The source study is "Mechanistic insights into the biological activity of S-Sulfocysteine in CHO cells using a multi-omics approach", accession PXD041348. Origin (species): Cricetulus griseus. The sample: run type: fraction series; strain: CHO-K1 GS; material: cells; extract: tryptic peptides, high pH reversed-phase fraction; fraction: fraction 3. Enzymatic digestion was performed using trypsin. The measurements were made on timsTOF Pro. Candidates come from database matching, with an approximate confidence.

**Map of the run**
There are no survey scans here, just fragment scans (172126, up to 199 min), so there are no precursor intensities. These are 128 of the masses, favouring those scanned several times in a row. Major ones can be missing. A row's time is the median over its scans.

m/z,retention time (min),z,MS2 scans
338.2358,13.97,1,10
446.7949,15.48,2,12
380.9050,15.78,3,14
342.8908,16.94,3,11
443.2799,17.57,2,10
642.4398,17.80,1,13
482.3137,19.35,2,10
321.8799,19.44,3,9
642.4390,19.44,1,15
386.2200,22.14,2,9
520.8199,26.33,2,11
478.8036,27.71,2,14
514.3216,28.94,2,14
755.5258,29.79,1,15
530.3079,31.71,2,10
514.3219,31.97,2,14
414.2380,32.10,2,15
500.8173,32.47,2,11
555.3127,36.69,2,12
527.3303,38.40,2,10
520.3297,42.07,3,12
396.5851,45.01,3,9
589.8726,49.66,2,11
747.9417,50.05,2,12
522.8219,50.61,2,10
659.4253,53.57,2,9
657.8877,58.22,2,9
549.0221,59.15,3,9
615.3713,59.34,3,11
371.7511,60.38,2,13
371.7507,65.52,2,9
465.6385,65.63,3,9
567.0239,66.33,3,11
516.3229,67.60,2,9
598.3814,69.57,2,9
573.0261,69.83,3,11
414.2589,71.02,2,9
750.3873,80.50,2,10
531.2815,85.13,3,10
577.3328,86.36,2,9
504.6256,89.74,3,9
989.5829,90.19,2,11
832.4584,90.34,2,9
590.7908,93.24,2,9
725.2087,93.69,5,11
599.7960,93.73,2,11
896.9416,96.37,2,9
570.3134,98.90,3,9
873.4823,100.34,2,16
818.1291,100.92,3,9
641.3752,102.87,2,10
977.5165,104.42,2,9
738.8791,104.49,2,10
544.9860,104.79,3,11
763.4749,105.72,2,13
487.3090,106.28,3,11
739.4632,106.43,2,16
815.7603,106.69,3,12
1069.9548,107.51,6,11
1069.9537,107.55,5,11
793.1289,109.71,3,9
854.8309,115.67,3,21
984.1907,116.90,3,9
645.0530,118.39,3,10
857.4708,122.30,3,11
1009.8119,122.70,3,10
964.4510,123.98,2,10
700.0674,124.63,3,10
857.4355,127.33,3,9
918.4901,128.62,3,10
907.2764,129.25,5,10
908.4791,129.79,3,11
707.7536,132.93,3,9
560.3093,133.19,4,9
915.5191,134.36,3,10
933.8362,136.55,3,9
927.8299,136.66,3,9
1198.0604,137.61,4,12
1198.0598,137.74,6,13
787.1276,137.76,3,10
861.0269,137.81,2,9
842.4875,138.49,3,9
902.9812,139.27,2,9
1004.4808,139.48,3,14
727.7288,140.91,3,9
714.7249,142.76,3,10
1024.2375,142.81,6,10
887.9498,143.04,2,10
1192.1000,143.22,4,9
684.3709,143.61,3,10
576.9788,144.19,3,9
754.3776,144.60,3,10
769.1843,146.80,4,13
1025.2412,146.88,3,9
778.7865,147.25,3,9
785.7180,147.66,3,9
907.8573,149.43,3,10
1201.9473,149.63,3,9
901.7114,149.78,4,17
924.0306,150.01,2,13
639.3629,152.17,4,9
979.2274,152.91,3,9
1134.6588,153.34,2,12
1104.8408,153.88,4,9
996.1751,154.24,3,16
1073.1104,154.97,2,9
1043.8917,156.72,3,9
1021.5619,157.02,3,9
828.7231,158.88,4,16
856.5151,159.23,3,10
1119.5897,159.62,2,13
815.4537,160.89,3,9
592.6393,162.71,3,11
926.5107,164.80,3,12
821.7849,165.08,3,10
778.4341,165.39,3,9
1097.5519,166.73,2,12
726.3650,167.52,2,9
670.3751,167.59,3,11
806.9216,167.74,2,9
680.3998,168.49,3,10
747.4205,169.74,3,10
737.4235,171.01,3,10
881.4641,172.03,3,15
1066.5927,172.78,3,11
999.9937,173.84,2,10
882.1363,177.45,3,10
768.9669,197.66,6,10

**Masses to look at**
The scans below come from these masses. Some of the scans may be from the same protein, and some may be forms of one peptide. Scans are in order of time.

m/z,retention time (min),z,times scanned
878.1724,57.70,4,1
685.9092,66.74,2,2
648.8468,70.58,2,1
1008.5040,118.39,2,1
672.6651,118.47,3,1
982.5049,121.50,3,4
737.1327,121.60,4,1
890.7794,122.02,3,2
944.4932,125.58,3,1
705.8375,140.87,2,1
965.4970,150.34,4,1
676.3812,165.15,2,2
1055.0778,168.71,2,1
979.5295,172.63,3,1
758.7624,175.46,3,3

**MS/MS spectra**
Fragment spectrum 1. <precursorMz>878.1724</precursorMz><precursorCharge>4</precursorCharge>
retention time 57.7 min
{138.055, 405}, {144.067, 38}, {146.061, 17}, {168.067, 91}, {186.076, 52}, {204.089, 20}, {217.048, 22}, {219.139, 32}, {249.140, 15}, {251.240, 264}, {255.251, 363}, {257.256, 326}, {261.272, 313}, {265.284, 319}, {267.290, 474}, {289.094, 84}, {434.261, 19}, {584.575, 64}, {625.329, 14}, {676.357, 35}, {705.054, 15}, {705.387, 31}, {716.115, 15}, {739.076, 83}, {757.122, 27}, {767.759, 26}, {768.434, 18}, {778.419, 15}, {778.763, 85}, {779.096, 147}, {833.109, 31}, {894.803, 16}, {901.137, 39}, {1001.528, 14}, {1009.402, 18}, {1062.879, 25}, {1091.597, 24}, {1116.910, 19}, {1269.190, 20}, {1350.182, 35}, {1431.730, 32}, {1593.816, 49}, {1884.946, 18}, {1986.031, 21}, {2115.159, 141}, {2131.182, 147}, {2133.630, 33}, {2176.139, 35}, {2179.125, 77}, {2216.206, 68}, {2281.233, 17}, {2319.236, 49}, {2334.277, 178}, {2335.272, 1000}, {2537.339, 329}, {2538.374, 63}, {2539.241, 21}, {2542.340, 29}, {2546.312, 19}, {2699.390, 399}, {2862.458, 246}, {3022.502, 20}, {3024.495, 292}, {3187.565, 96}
Match: unidentified

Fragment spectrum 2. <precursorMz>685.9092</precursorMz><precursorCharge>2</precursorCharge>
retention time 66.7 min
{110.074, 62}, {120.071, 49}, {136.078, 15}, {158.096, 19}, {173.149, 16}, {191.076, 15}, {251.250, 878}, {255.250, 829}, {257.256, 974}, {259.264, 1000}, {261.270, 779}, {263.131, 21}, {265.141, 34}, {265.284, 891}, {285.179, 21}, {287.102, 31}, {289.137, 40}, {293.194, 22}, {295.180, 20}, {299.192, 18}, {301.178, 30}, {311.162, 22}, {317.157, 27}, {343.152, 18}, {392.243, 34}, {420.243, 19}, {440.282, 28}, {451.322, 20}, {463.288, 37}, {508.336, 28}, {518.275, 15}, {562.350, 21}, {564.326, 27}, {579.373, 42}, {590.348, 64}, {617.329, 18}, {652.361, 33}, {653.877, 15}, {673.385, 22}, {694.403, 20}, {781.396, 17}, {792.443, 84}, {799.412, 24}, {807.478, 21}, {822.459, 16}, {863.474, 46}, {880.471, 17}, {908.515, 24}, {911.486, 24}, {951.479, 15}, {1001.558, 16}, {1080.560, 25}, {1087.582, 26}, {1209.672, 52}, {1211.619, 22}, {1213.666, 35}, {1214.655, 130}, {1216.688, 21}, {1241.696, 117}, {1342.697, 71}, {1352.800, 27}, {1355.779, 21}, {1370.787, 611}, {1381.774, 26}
Match: [TMTpro]-SATLDAGK[TMTpro], probability 90%
Matched peaks: [(392.243, "b(1)"), (451.322, "y(1)"), (463.288, "b(2)"), (508.336, "y(2)"), (562.350, "y(3)-NH3"), (564.326, "b(3)"), (579.373, "y(3)"), (694.403, "y(4)"), (792.443, "b(5)"), (807.478, "y(5)"), (863.474, "b(6)"), (908.515, "y(6)")]

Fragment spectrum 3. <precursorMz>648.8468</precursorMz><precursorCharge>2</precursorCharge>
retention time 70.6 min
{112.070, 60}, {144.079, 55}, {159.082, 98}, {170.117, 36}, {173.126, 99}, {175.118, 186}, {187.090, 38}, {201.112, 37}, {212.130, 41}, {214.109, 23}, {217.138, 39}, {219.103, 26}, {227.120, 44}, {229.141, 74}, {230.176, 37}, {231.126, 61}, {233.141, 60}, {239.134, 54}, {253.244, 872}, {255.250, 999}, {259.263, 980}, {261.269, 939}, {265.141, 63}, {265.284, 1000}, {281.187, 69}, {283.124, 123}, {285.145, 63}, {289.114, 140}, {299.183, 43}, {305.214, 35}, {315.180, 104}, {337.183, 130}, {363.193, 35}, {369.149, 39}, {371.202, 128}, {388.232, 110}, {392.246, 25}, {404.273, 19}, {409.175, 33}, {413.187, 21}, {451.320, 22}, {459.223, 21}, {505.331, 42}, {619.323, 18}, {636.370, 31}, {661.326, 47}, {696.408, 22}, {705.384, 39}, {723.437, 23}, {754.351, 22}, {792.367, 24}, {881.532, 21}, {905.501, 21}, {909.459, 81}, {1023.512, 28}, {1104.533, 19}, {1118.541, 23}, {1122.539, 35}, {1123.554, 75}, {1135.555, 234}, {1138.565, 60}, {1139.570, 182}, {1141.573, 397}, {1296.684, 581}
Match: [TMTpro]-SLMSADNVR, probability 90%
Matched peaks: [(175.118, "y(1)"), (305.214, "intact tag"), (371.202, "y(3)-NH3"), (388.232, "y(3)"), (392.246, "b(1)"), (505.331, "b(2)"), (636.370, "b(3)"), (661.326, "y(6)"), (792.367, "y(7)"), (909.459, "b(6)"), (1023.512, "b(7)"), (1296.684, "prec")]

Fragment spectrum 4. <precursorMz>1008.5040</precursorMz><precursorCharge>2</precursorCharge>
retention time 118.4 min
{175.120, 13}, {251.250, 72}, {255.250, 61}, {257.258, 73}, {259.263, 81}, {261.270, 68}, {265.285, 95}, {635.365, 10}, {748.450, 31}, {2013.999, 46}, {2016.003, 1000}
Match: [TMTpro]-TTQIPQWC[Carbamidomethyl]VEYMR, probability 90%
Matched peaks: [(175.120, "y(1)"), (635.365, "b(3)"), (748.450, "b(4)"), (2016.003, "prec")]

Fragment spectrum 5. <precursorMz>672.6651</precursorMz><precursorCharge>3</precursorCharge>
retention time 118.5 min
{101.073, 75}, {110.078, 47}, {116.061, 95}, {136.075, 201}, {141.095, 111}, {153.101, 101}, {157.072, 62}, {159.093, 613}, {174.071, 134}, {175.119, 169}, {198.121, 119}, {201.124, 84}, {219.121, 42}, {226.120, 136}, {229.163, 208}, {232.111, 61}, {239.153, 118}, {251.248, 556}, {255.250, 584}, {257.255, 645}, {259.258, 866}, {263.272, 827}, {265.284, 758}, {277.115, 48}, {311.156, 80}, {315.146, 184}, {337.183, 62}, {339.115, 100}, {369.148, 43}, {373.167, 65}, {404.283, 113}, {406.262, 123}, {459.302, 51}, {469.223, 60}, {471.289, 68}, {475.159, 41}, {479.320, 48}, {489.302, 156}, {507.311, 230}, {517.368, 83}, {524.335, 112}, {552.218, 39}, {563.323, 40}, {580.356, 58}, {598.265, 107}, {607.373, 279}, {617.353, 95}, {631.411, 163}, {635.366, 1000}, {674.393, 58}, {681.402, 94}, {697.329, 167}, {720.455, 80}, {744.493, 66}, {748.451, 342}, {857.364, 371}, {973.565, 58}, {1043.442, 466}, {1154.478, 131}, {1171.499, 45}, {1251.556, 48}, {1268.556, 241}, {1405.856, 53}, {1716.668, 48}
The same neutral mass as scan 4, at another charge and at about the same time. Shared peaks include scan 4's b(3), b(4) and y(1).
Match: [TMTpro]-TTQIPQWC[Carbamidomethyl]VEYMR, probability 90%
Matched peaks: [(136.075, "Imm-Y"), (159.093, "Imm-W"), (175.119, "y(1)"), (406.262, "b(1)"), (469.223, "y(3)"), (489.302, "b(2)-H2O"), (507.311, "b(2)"), (598.265, "y(4)"), (607.373, "a(3)"), (617.353, "b(3)-H2O"), (635.366, "b(3)"), (697.329, "y(5)"), (720.455, "a(4)"), (748.451, "b(4)"), (857.364, "y(6)"), (973.565, "b(6)"), (1043.442, "y(7)"), (1154.478, "y(8)-NH3"), (1171.499, "y(8)"), (1268.556, "y(9)")]

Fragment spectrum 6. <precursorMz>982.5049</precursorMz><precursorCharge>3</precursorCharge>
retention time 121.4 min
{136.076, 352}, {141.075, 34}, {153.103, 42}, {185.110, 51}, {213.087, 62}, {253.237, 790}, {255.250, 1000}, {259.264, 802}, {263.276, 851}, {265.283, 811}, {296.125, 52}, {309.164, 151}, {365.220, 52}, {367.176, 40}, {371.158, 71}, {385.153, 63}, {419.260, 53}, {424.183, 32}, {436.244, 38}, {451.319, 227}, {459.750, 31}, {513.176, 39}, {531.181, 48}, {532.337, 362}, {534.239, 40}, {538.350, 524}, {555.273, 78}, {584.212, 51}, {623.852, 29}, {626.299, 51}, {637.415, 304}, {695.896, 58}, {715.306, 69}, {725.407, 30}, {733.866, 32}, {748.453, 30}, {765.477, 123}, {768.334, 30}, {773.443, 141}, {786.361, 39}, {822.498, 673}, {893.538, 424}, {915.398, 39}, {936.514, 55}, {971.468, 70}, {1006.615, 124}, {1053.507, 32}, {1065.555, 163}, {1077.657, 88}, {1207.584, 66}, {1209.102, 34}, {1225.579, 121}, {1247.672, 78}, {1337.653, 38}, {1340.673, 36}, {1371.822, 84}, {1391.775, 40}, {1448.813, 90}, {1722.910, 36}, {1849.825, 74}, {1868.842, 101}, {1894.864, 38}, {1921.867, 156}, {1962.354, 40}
Match: [TMTpro]-NLPGSYEC[Carbamidomethyl]IC[Carbamidomethyl]GPDTALAGQVSK[TMTpro], probability 99%
Matched peaks: [(136.076, "Imm-Y"), (371.158, "int(GPDT)"), (419.260, "b(1)"), (451.319, "y(1)"), (532.337, "b(2)"), (538.350, "y(2)"), (637.415, "y(3)"), (695.896, "y(11)(2+)"), (748.453, "y(4)-NH3"), (765.477, "y(4)"), (773.443, "b(5)"), (822.498, "y(5)"), (893.538, "y(6)"), (936.514, "b(6)"), (1006.615, "y(7)"), (1065.555, "b(7)"), (1077.657, "y(8)"), (1207.584, "y(20)(2+)"), (1225.579, "b(8)"), (1868.842, "b(14)"), (1921.867, "b(15)-H2O")]

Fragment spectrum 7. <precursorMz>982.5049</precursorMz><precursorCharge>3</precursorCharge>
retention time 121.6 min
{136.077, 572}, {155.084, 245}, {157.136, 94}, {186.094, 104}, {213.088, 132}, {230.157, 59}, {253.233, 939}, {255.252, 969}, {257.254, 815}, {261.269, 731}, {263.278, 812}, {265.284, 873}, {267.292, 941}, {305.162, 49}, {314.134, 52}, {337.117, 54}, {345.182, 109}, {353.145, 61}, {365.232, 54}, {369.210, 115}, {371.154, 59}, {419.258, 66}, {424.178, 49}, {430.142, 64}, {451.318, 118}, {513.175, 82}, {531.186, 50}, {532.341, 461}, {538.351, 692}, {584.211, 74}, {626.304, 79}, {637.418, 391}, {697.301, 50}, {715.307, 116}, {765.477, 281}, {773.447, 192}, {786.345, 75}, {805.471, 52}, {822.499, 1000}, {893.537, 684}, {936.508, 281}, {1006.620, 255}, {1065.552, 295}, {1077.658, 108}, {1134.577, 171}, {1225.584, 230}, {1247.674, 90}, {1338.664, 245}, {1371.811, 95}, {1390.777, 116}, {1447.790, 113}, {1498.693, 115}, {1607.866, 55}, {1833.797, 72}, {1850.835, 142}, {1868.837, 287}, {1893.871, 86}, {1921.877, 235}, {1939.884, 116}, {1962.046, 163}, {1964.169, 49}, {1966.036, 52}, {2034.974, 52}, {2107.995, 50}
Same precursor as scan 6 and at about the same time. The peaks in common include that scan's y(1), y(2), y(3), y(4), y(5), y(6), y(7) and y(8).
Match: [TMTpro]-NLPGSYEC[Carbamidomethyl]IC[Carbamidomethyl]GPDTALAGQVSK[TMTpro], probability 99%
Matched peaks: [(136.077, "Imm-Y"), (213.088, "int(PD)"), (314.134, "int(PDT)"), (371.154, "int(GPDT)"), (419.258, "b(1)"), (451.318, "y(1)"), (532.341, "b(2)"), (538.351, "y(2)"), (637.418, "y(3)"), (765.477, "y(4)"), (773.447, "b(5)"), (805.471, "y(5)-NH3"), (822.499, "y(5)"), (893.537, "y(6)"), (936.508, "b(6)"), (1006.620, "y(7)"), (1065.552, "b(7)"), (1077.658, "y(8)"), (1225.584, "b(8)"), (1338.664, "b(9)"), (1390.777, "y(11)"), (1498.693, "b(10)"), (1850.835, "b(14)-H2O"), (1868.837, "b(14)"), (1921.877, "b(15)-H2O"), (1939.884, "b(15)"), (2034.974, "b(16)-H2O")]

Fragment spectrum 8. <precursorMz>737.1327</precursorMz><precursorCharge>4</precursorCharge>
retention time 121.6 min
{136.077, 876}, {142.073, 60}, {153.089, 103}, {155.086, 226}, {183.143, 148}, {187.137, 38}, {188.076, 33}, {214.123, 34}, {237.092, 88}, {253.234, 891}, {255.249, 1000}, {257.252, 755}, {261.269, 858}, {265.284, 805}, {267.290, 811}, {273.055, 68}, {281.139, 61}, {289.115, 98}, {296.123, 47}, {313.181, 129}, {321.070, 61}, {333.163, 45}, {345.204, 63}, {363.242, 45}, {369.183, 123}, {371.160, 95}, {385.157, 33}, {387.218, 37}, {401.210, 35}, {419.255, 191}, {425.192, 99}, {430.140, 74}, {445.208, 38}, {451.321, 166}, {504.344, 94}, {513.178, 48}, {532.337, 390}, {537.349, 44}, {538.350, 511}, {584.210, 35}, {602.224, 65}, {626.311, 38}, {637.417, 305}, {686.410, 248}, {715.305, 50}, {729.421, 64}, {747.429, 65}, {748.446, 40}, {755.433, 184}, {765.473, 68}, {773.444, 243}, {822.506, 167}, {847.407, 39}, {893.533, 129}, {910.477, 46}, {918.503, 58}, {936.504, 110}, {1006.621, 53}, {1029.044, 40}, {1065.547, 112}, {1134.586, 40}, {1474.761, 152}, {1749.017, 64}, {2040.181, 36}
The same neutral mass as scan 6, at another charge and at about the same time. Shared peaks include that scan's b(7), y(1), y(2), y(3), y(4), y(5), y(6) and y(7).
Match: [TMTpro]-NLPGSYEC[Carbamidomethyl]IC[Carbamidomethyl]GPDTALAGQVSK[TMTpro], probability 99%
Matched peaks: [(136.077, "Imm-Y"), (419.255, "b(1)"), (430.140, "int(C[Carbamidomethyl]GPD)"), (451.321, "y(1)"), (504.344, "a(2)"), (532.337, "b(2)"), (538.350, "y(2)"), (637.417, "y(3)"), (686.410, "b(4)"), (748.446, "y(4)-NH3"), (755.433, "b(5)-H2O"), (765.473, "y(4)"), (773.444, "b(5)"), (822.506, "y(5)"), (893.533, "y(6)"), (918.503, "b(6)-H2O"), (936.504, "b(6)"), (1006.621, "y(7)"), (1065.547, "b(7)")]

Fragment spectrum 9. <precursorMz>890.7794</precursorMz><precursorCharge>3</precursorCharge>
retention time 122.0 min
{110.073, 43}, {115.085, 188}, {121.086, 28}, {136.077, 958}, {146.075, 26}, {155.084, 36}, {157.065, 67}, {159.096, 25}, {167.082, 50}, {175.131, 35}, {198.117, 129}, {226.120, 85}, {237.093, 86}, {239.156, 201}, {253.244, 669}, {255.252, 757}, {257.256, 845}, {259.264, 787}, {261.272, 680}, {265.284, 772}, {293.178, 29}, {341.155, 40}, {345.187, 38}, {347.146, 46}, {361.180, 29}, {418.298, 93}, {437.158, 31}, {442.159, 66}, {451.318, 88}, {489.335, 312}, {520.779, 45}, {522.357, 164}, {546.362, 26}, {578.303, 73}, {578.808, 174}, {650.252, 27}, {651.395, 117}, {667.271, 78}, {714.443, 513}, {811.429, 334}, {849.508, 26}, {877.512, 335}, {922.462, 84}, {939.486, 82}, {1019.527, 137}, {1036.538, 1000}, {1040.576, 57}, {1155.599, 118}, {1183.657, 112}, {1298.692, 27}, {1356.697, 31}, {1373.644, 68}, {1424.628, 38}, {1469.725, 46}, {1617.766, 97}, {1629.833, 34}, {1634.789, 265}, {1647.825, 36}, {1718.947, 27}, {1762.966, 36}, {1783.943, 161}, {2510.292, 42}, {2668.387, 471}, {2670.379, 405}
Match: [TMTpro]-IAPQYYDMSNFPQC[Carbamidomethyl]EAK[TMTpro], probability 99%
Matched peaks: [(136.077, "Imm-Y"), (418.298, "b(1)"), (442.159, "int(YYD)"), (451.318, "y(1)"), (489.335, "b(2)"), (522.357, "y(2)"), (651.395, "y(3)"), (667.271, "int(PQYYD)"), (714.443, "b(4)"), (811.429, "y(4)"), (877.512, "b(5)"), (922.462, "y(5)-NH3"), (939.486, "y(5)"), (1019.527, "y(6)-NH3"), (1036.538, "y(6)"), (1040.576, "b(6)"), (1155.599, "b(7)"), (1617.766, "b(11)-NH3"), (1634.789, "b(11)")]

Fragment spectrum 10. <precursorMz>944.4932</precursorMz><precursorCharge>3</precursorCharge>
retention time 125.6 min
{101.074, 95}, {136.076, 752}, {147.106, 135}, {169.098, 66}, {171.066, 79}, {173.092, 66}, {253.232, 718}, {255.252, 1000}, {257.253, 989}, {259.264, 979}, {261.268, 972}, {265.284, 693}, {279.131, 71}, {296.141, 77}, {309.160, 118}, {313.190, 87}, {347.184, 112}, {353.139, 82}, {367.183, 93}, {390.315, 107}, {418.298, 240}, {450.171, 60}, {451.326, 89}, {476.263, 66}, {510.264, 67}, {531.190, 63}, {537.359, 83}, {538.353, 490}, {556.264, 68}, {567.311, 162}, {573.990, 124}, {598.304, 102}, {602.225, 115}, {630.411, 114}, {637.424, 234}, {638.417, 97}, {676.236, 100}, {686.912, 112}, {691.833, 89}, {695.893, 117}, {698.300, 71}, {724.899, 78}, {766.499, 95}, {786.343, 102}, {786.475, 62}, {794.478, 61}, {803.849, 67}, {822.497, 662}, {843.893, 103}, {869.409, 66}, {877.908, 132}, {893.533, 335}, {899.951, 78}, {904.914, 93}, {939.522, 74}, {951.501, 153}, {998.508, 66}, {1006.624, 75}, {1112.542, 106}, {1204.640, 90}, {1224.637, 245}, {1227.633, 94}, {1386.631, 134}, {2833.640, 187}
Against scan 6, this peptide measures about 114.04 Da lighter. Recurring here: that scan's y(1), y(2), y(3), y(5), y(6), y(7) and y(11)(2+). Moved by the same mass: that scan's b(2) to 418.298 (b(1) here), b(7) to 951.501 (b(6) here).
Match: [TMTpro]-LPGSYEC[Carbamidomethyl]IC[Carbamidomethyl]GPDTALAGQVSK[TMTpro], probability 99%
Matched peaks: [(136.076, "Imm-Y"), (313.190, "int(ALAG)"), (418.298, "b(1)"), (451.326, "y(1)"), (538.353, "y(2)"), (637.424, "y(3)"), (695.893, "y(11)(2+)"), (822.497, "y(5)"), (893.533, "y(6)"), (951.501, "b(6)"), (1006.624, "y(7)"), (1224.637, "b(8)")]

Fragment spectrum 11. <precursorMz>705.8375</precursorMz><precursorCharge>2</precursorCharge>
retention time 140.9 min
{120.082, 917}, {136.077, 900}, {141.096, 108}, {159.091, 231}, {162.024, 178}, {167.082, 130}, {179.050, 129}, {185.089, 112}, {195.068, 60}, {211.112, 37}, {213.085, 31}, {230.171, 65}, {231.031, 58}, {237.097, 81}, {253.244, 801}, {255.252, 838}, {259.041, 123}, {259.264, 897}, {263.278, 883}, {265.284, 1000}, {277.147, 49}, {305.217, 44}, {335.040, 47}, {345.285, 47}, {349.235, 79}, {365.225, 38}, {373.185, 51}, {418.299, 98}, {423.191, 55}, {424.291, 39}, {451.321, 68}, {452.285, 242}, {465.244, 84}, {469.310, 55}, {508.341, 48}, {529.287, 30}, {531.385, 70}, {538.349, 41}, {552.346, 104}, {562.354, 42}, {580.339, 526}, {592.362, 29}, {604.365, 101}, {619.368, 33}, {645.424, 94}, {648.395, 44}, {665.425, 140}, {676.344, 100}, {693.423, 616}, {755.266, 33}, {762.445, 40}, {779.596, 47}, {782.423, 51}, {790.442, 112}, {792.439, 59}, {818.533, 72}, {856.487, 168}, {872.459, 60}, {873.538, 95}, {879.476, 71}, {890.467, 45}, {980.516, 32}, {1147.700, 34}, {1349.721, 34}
Match: [TMTpro]-FQIYFDNC[Carbamidomethyl], probability 95%
Matched peaks: [(120.082, "Imm-F"), (136.077, "Imm-Y"), (179.050, "y(1)"), (424.291, "a(1)"), (452.285, "b(1)"), (552.346, "a(2)"), (580.339, "b(2)"), (665.425, "a(3)"), (693.423, "b(3)"), (856.487, "b(4)")]

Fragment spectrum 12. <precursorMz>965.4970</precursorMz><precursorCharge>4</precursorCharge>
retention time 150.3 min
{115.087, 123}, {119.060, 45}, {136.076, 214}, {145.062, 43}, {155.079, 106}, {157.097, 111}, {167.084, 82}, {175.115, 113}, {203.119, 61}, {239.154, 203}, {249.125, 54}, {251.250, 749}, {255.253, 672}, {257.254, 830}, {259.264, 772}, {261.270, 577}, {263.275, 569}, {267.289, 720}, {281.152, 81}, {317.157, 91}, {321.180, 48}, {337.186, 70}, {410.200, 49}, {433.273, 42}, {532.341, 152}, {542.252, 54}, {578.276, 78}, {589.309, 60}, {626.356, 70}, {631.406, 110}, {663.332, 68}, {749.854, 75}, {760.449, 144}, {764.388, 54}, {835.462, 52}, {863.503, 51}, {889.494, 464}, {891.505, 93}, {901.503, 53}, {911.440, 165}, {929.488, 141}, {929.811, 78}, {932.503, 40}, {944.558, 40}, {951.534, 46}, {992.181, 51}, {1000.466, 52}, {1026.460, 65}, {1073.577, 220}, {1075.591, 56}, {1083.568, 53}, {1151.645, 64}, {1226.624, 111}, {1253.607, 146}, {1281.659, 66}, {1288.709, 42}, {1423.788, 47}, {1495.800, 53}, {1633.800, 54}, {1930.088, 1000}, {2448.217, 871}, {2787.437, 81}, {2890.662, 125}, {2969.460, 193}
Match: [TMTpro]-QVVEEPSPQLPADK[TMTpro]FSPEFVDFTSQC[Carbamidomethyl]LR, probability 90%
Matched peaks: [(410.200, "int(PSPQ)"), (433.273, "b(1)"), (532.341, "b(2)"), (631.406, "b(3)"), (663.332, "y(5)"), (749.854, "y(12)(2+)"), (760.449, "b(4)"), (889.494, "b(5)"), (911.440, "y(7)"), (1026.460, "y(8)"), (1073.577, "b(7)"), (1281.659, "b(9)-NH3"), (2448.217, "y(18)")]

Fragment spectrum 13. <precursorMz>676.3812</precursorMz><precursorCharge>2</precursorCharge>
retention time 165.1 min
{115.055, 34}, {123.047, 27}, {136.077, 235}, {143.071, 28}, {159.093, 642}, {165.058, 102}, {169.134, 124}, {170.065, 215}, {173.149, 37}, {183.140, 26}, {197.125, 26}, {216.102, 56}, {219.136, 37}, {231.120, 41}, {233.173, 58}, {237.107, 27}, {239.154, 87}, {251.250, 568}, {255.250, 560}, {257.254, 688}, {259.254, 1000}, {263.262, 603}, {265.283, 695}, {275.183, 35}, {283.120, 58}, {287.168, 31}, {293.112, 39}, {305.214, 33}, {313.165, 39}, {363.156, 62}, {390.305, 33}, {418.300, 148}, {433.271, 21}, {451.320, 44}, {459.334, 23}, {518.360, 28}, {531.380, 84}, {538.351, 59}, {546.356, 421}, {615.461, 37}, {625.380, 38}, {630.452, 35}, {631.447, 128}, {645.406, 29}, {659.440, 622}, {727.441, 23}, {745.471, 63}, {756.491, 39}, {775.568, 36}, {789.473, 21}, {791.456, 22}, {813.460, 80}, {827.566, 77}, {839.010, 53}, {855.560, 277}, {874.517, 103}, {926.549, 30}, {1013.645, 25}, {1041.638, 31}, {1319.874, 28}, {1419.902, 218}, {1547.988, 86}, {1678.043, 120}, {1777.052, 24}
Match: [TMTpro]-LQLPVWEY, probability 95%
Matched peaks: [(136.077, "Imm-Y"), (159.093, "Imm-W"), (293.112, "y(2)-H2O"), (305.214, "intact tag"), (390.305, "a(1)"), (418.300, "b(1)"), (518.360, "a(2)"), (546.356, "b(2)"), (631.447, "a(3)"), (659.440, "b(3)"), (756.491, "b(4)"), (827.566, "a(5)"), (855.560, "b(5)"), (1013.645, "a(6)"), (1041.638, "b(6)")]

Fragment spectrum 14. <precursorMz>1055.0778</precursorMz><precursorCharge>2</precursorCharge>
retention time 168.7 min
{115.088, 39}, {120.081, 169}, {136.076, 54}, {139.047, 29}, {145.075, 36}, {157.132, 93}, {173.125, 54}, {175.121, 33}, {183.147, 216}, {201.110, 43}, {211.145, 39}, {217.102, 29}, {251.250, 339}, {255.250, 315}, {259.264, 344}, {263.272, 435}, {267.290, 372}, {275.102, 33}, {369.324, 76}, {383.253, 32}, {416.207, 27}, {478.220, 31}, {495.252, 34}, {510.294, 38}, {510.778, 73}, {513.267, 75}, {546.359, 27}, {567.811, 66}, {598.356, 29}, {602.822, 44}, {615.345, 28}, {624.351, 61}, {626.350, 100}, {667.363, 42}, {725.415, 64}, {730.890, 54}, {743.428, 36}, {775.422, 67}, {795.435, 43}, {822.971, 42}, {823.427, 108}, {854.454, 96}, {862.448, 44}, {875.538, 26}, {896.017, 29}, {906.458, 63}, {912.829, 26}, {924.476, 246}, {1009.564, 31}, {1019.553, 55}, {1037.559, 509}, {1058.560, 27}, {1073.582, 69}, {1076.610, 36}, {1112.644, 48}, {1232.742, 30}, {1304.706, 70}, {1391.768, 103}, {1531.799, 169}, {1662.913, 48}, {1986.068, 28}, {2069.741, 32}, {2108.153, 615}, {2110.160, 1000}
Match: [TMTpro]-GADFQTLPIGSSAIVESL, probability 90%
Matched peaks: [(120.081, "Imm-F"), (513.267, "int(PIGSSA)"), (795.435, "a(5)"), (823.427, "b(5)"), (862.448, "y(9)"), (906.458, "b(6)-H2O"), (924.476, "b(6)"), (1009.564, "a(7)"), (1019.553, "b(7)-H2O"), (1037.559, "b(7)"), (1304.706, "b(10)"), (1391.768, "b(11)"), (1531.799, "b(13)-H2O"), (1662.913, "b(14)")]

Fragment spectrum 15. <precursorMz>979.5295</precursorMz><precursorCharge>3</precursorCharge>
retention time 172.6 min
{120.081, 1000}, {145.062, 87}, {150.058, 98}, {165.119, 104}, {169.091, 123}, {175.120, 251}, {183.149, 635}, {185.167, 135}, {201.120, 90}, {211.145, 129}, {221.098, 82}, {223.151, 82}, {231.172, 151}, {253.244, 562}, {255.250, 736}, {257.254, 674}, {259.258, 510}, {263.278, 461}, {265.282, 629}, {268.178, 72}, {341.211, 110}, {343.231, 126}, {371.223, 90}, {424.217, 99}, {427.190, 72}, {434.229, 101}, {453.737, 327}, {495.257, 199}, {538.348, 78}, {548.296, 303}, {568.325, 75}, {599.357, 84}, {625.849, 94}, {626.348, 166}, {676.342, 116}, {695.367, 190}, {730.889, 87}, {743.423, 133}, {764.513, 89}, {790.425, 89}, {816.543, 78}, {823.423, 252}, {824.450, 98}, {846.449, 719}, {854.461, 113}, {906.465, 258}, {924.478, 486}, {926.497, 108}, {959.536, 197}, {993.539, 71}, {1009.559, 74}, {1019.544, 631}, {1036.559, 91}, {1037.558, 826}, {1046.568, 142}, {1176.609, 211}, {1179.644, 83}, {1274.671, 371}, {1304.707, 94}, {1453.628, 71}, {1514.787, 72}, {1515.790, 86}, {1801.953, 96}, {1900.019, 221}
Relative to scan 14, the neutral mass is about 827.43 Da heavier. The peaks in common include scan 14's b(5), b(6), b(7) and b(10).
Match: [TMTpro]-GADFQTLPIGSSAIVESLGLELVC[Carbamidomethyl]R, probability 99%
Matched peaks: [(120.081, "Imm-F"), (145.062, "int(GS)"), (175.120, "y(1)"), (183.149, "int(LP-CO)"), (211.145, "int(LP)"), (548.296, "b(3)"), (676.342, "y(5)"), (695.367, "b(4)"), (823.423, "b(5)"), (846.449, "y(7)"), (906.465, "b(6)-H2O"), (924.478, "b(6)"), (959.536, "y(8)"), (1009.559, "a(7)"), (1019.544, "b(7)-H2O"), (1037.558, "b(7)"), (1046.568, "y(9)"), (1274.671, "y(11)"), (1304.707, "b(10)"), (1900.019, "y(18)")]

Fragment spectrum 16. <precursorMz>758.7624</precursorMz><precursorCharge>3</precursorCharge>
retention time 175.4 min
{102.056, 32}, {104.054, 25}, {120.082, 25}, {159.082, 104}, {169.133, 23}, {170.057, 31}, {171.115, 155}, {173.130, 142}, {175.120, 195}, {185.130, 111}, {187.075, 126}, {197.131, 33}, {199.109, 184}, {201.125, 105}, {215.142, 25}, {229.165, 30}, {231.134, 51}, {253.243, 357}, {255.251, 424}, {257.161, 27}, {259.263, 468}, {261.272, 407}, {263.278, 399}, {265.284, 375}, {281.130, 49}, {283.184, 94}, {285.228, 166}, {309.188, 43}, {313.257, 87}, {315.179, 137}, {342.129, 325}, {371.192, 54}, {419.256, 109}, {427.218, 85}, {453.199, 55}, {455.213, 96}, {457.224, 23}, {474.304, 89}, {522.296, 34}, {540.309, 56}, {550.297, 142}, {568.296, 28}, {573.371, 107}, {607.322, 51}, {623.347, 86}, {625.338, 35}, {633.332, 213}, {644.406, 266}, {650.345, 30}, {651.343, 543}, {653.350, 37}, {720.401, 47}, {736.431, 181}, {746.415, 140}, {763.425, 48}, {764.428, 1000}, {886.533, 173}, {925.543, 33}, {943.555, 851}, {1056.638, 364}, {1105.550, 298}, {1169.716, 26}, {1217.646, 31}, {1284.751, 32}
Match: [TMTpro]-NMTIPEDILGEIAVSIVR, probability 99%
Matched peaks: [(102.056, "Imm-E"), (104.054, "Imm-M"), (173.130, "int(SI-CO)"), (175.120, "y(1)"), (185.130, "int(IA)"), (201.125, "int(SI)"), (257.161, "y(2)-NH3"), (342.129, "int(PED)"), (371.192, "int(GEIA)"), (419.256, "b(1)"), (455.213, "int(IPED)"), (474.304, "y(4)"), (550.297, "b(2)"), (568.296, "int(PEDIL)"), (573.371, "y(5)"), (623.347, "a(3)"), (633.332, "b(3)-H2O"), (644.406, "y(6)"), (651.343, "b(3)"), (736.431, "a(4)"), (746.415, "b(4)-H2O"), (764.428, "b(4)"), (886.533, "y(8)"), (925.543, "y(9)-H2O"), (943.555, "y(9)"), (1056.638, "y(10)"), (1105.550, "b(7)"), (1169.716, "y(11)"), (1284.751, "y(12)")]

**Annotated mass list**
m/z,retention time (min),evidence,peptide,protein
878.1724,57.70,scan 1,unassigned,-
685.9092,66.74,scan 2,[TMTpro]-SATLDAGK[TMTpro],Dhx15
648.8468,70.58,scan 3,[TMTpro]-SLMSADNVR,Dhx15
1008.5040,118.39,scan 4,[TMTpro]-TTQIPQWC[Carbamidomethyl]VEYMR,Dhx15
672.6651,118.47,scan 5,[TMTpro]-TTQIPQWC[Carbamidomethyl]VEYMR,Dhx15
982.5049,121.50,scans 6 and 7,[TMTpro]-NLPGSYEC[Carbamidomethyl]IC[Carbamidomethyl]GPDTALAGQVSK[TMTpro],Thbd
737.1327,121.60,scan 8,[TMTpro]-NLPGSYEC[Carbamidomethyl]IC[Carbamidomethyl]GPDTALAGQVSK[TMTpro],Thbd
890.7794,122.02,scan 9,[TMTpro]-IAPQYYDMSNFPQC[Carbamidomethyl]EAK[TMTpro],Dhx15
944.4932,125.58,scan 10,[TMTpro]-LPGSYEC[Carbamidomethyl]IC[Carbamidomethyl]GPDTALAGQVSK[TMTpro],Thbd
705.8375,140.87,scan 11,[TMTpro]-FQIYFDNC[Carbamidomethyl],Dhx15
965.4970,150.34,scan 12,[TMTpro]-QVVEEPSPQLPADK[TMTpro]FSPEFVDFTSQC[Carbamidomethyl]LR,Map2k3
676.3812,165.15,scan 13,[TMTpro]-LQLPVWEY,Dhx15
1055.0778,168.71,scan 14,[TMTpro]-GADFQTLPIGSSAIVESL,Thbd
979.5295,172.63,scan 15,[TMTpro]-GADFQTLPIGSSAIVESLGLELVC[Carbamidomethyl]R,Thbd
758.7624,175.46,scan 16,[TMTpro]-NMTIPEDILGEIAVSIVR,Map2k3

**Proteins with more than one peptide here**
- Scans 2, 3, 4, 5, 9, 11 and 13: 6 peptides of ATP-dependent RNA helicase DHX15 (Dhx15, A0A3L7INC4). These scans cover residues 135-142, 167-179, 292-307, 653-661 and 761-777 of its 795 residues.
- Scans 6, 7, 8, 10, 14 and 15: 4 peptides of Thrombomodulin (Thbd, A0A8C2LUW1). These scans cover residues 201-225 and 457-478 of its 577 residues.
- Scans 12 and 16: 2 peptides of mitogen-activated protein kinase kinase (Map2k3, A0A8C2QPB0). These scans cover residues 158-175 and 280-307 of its 347 residues.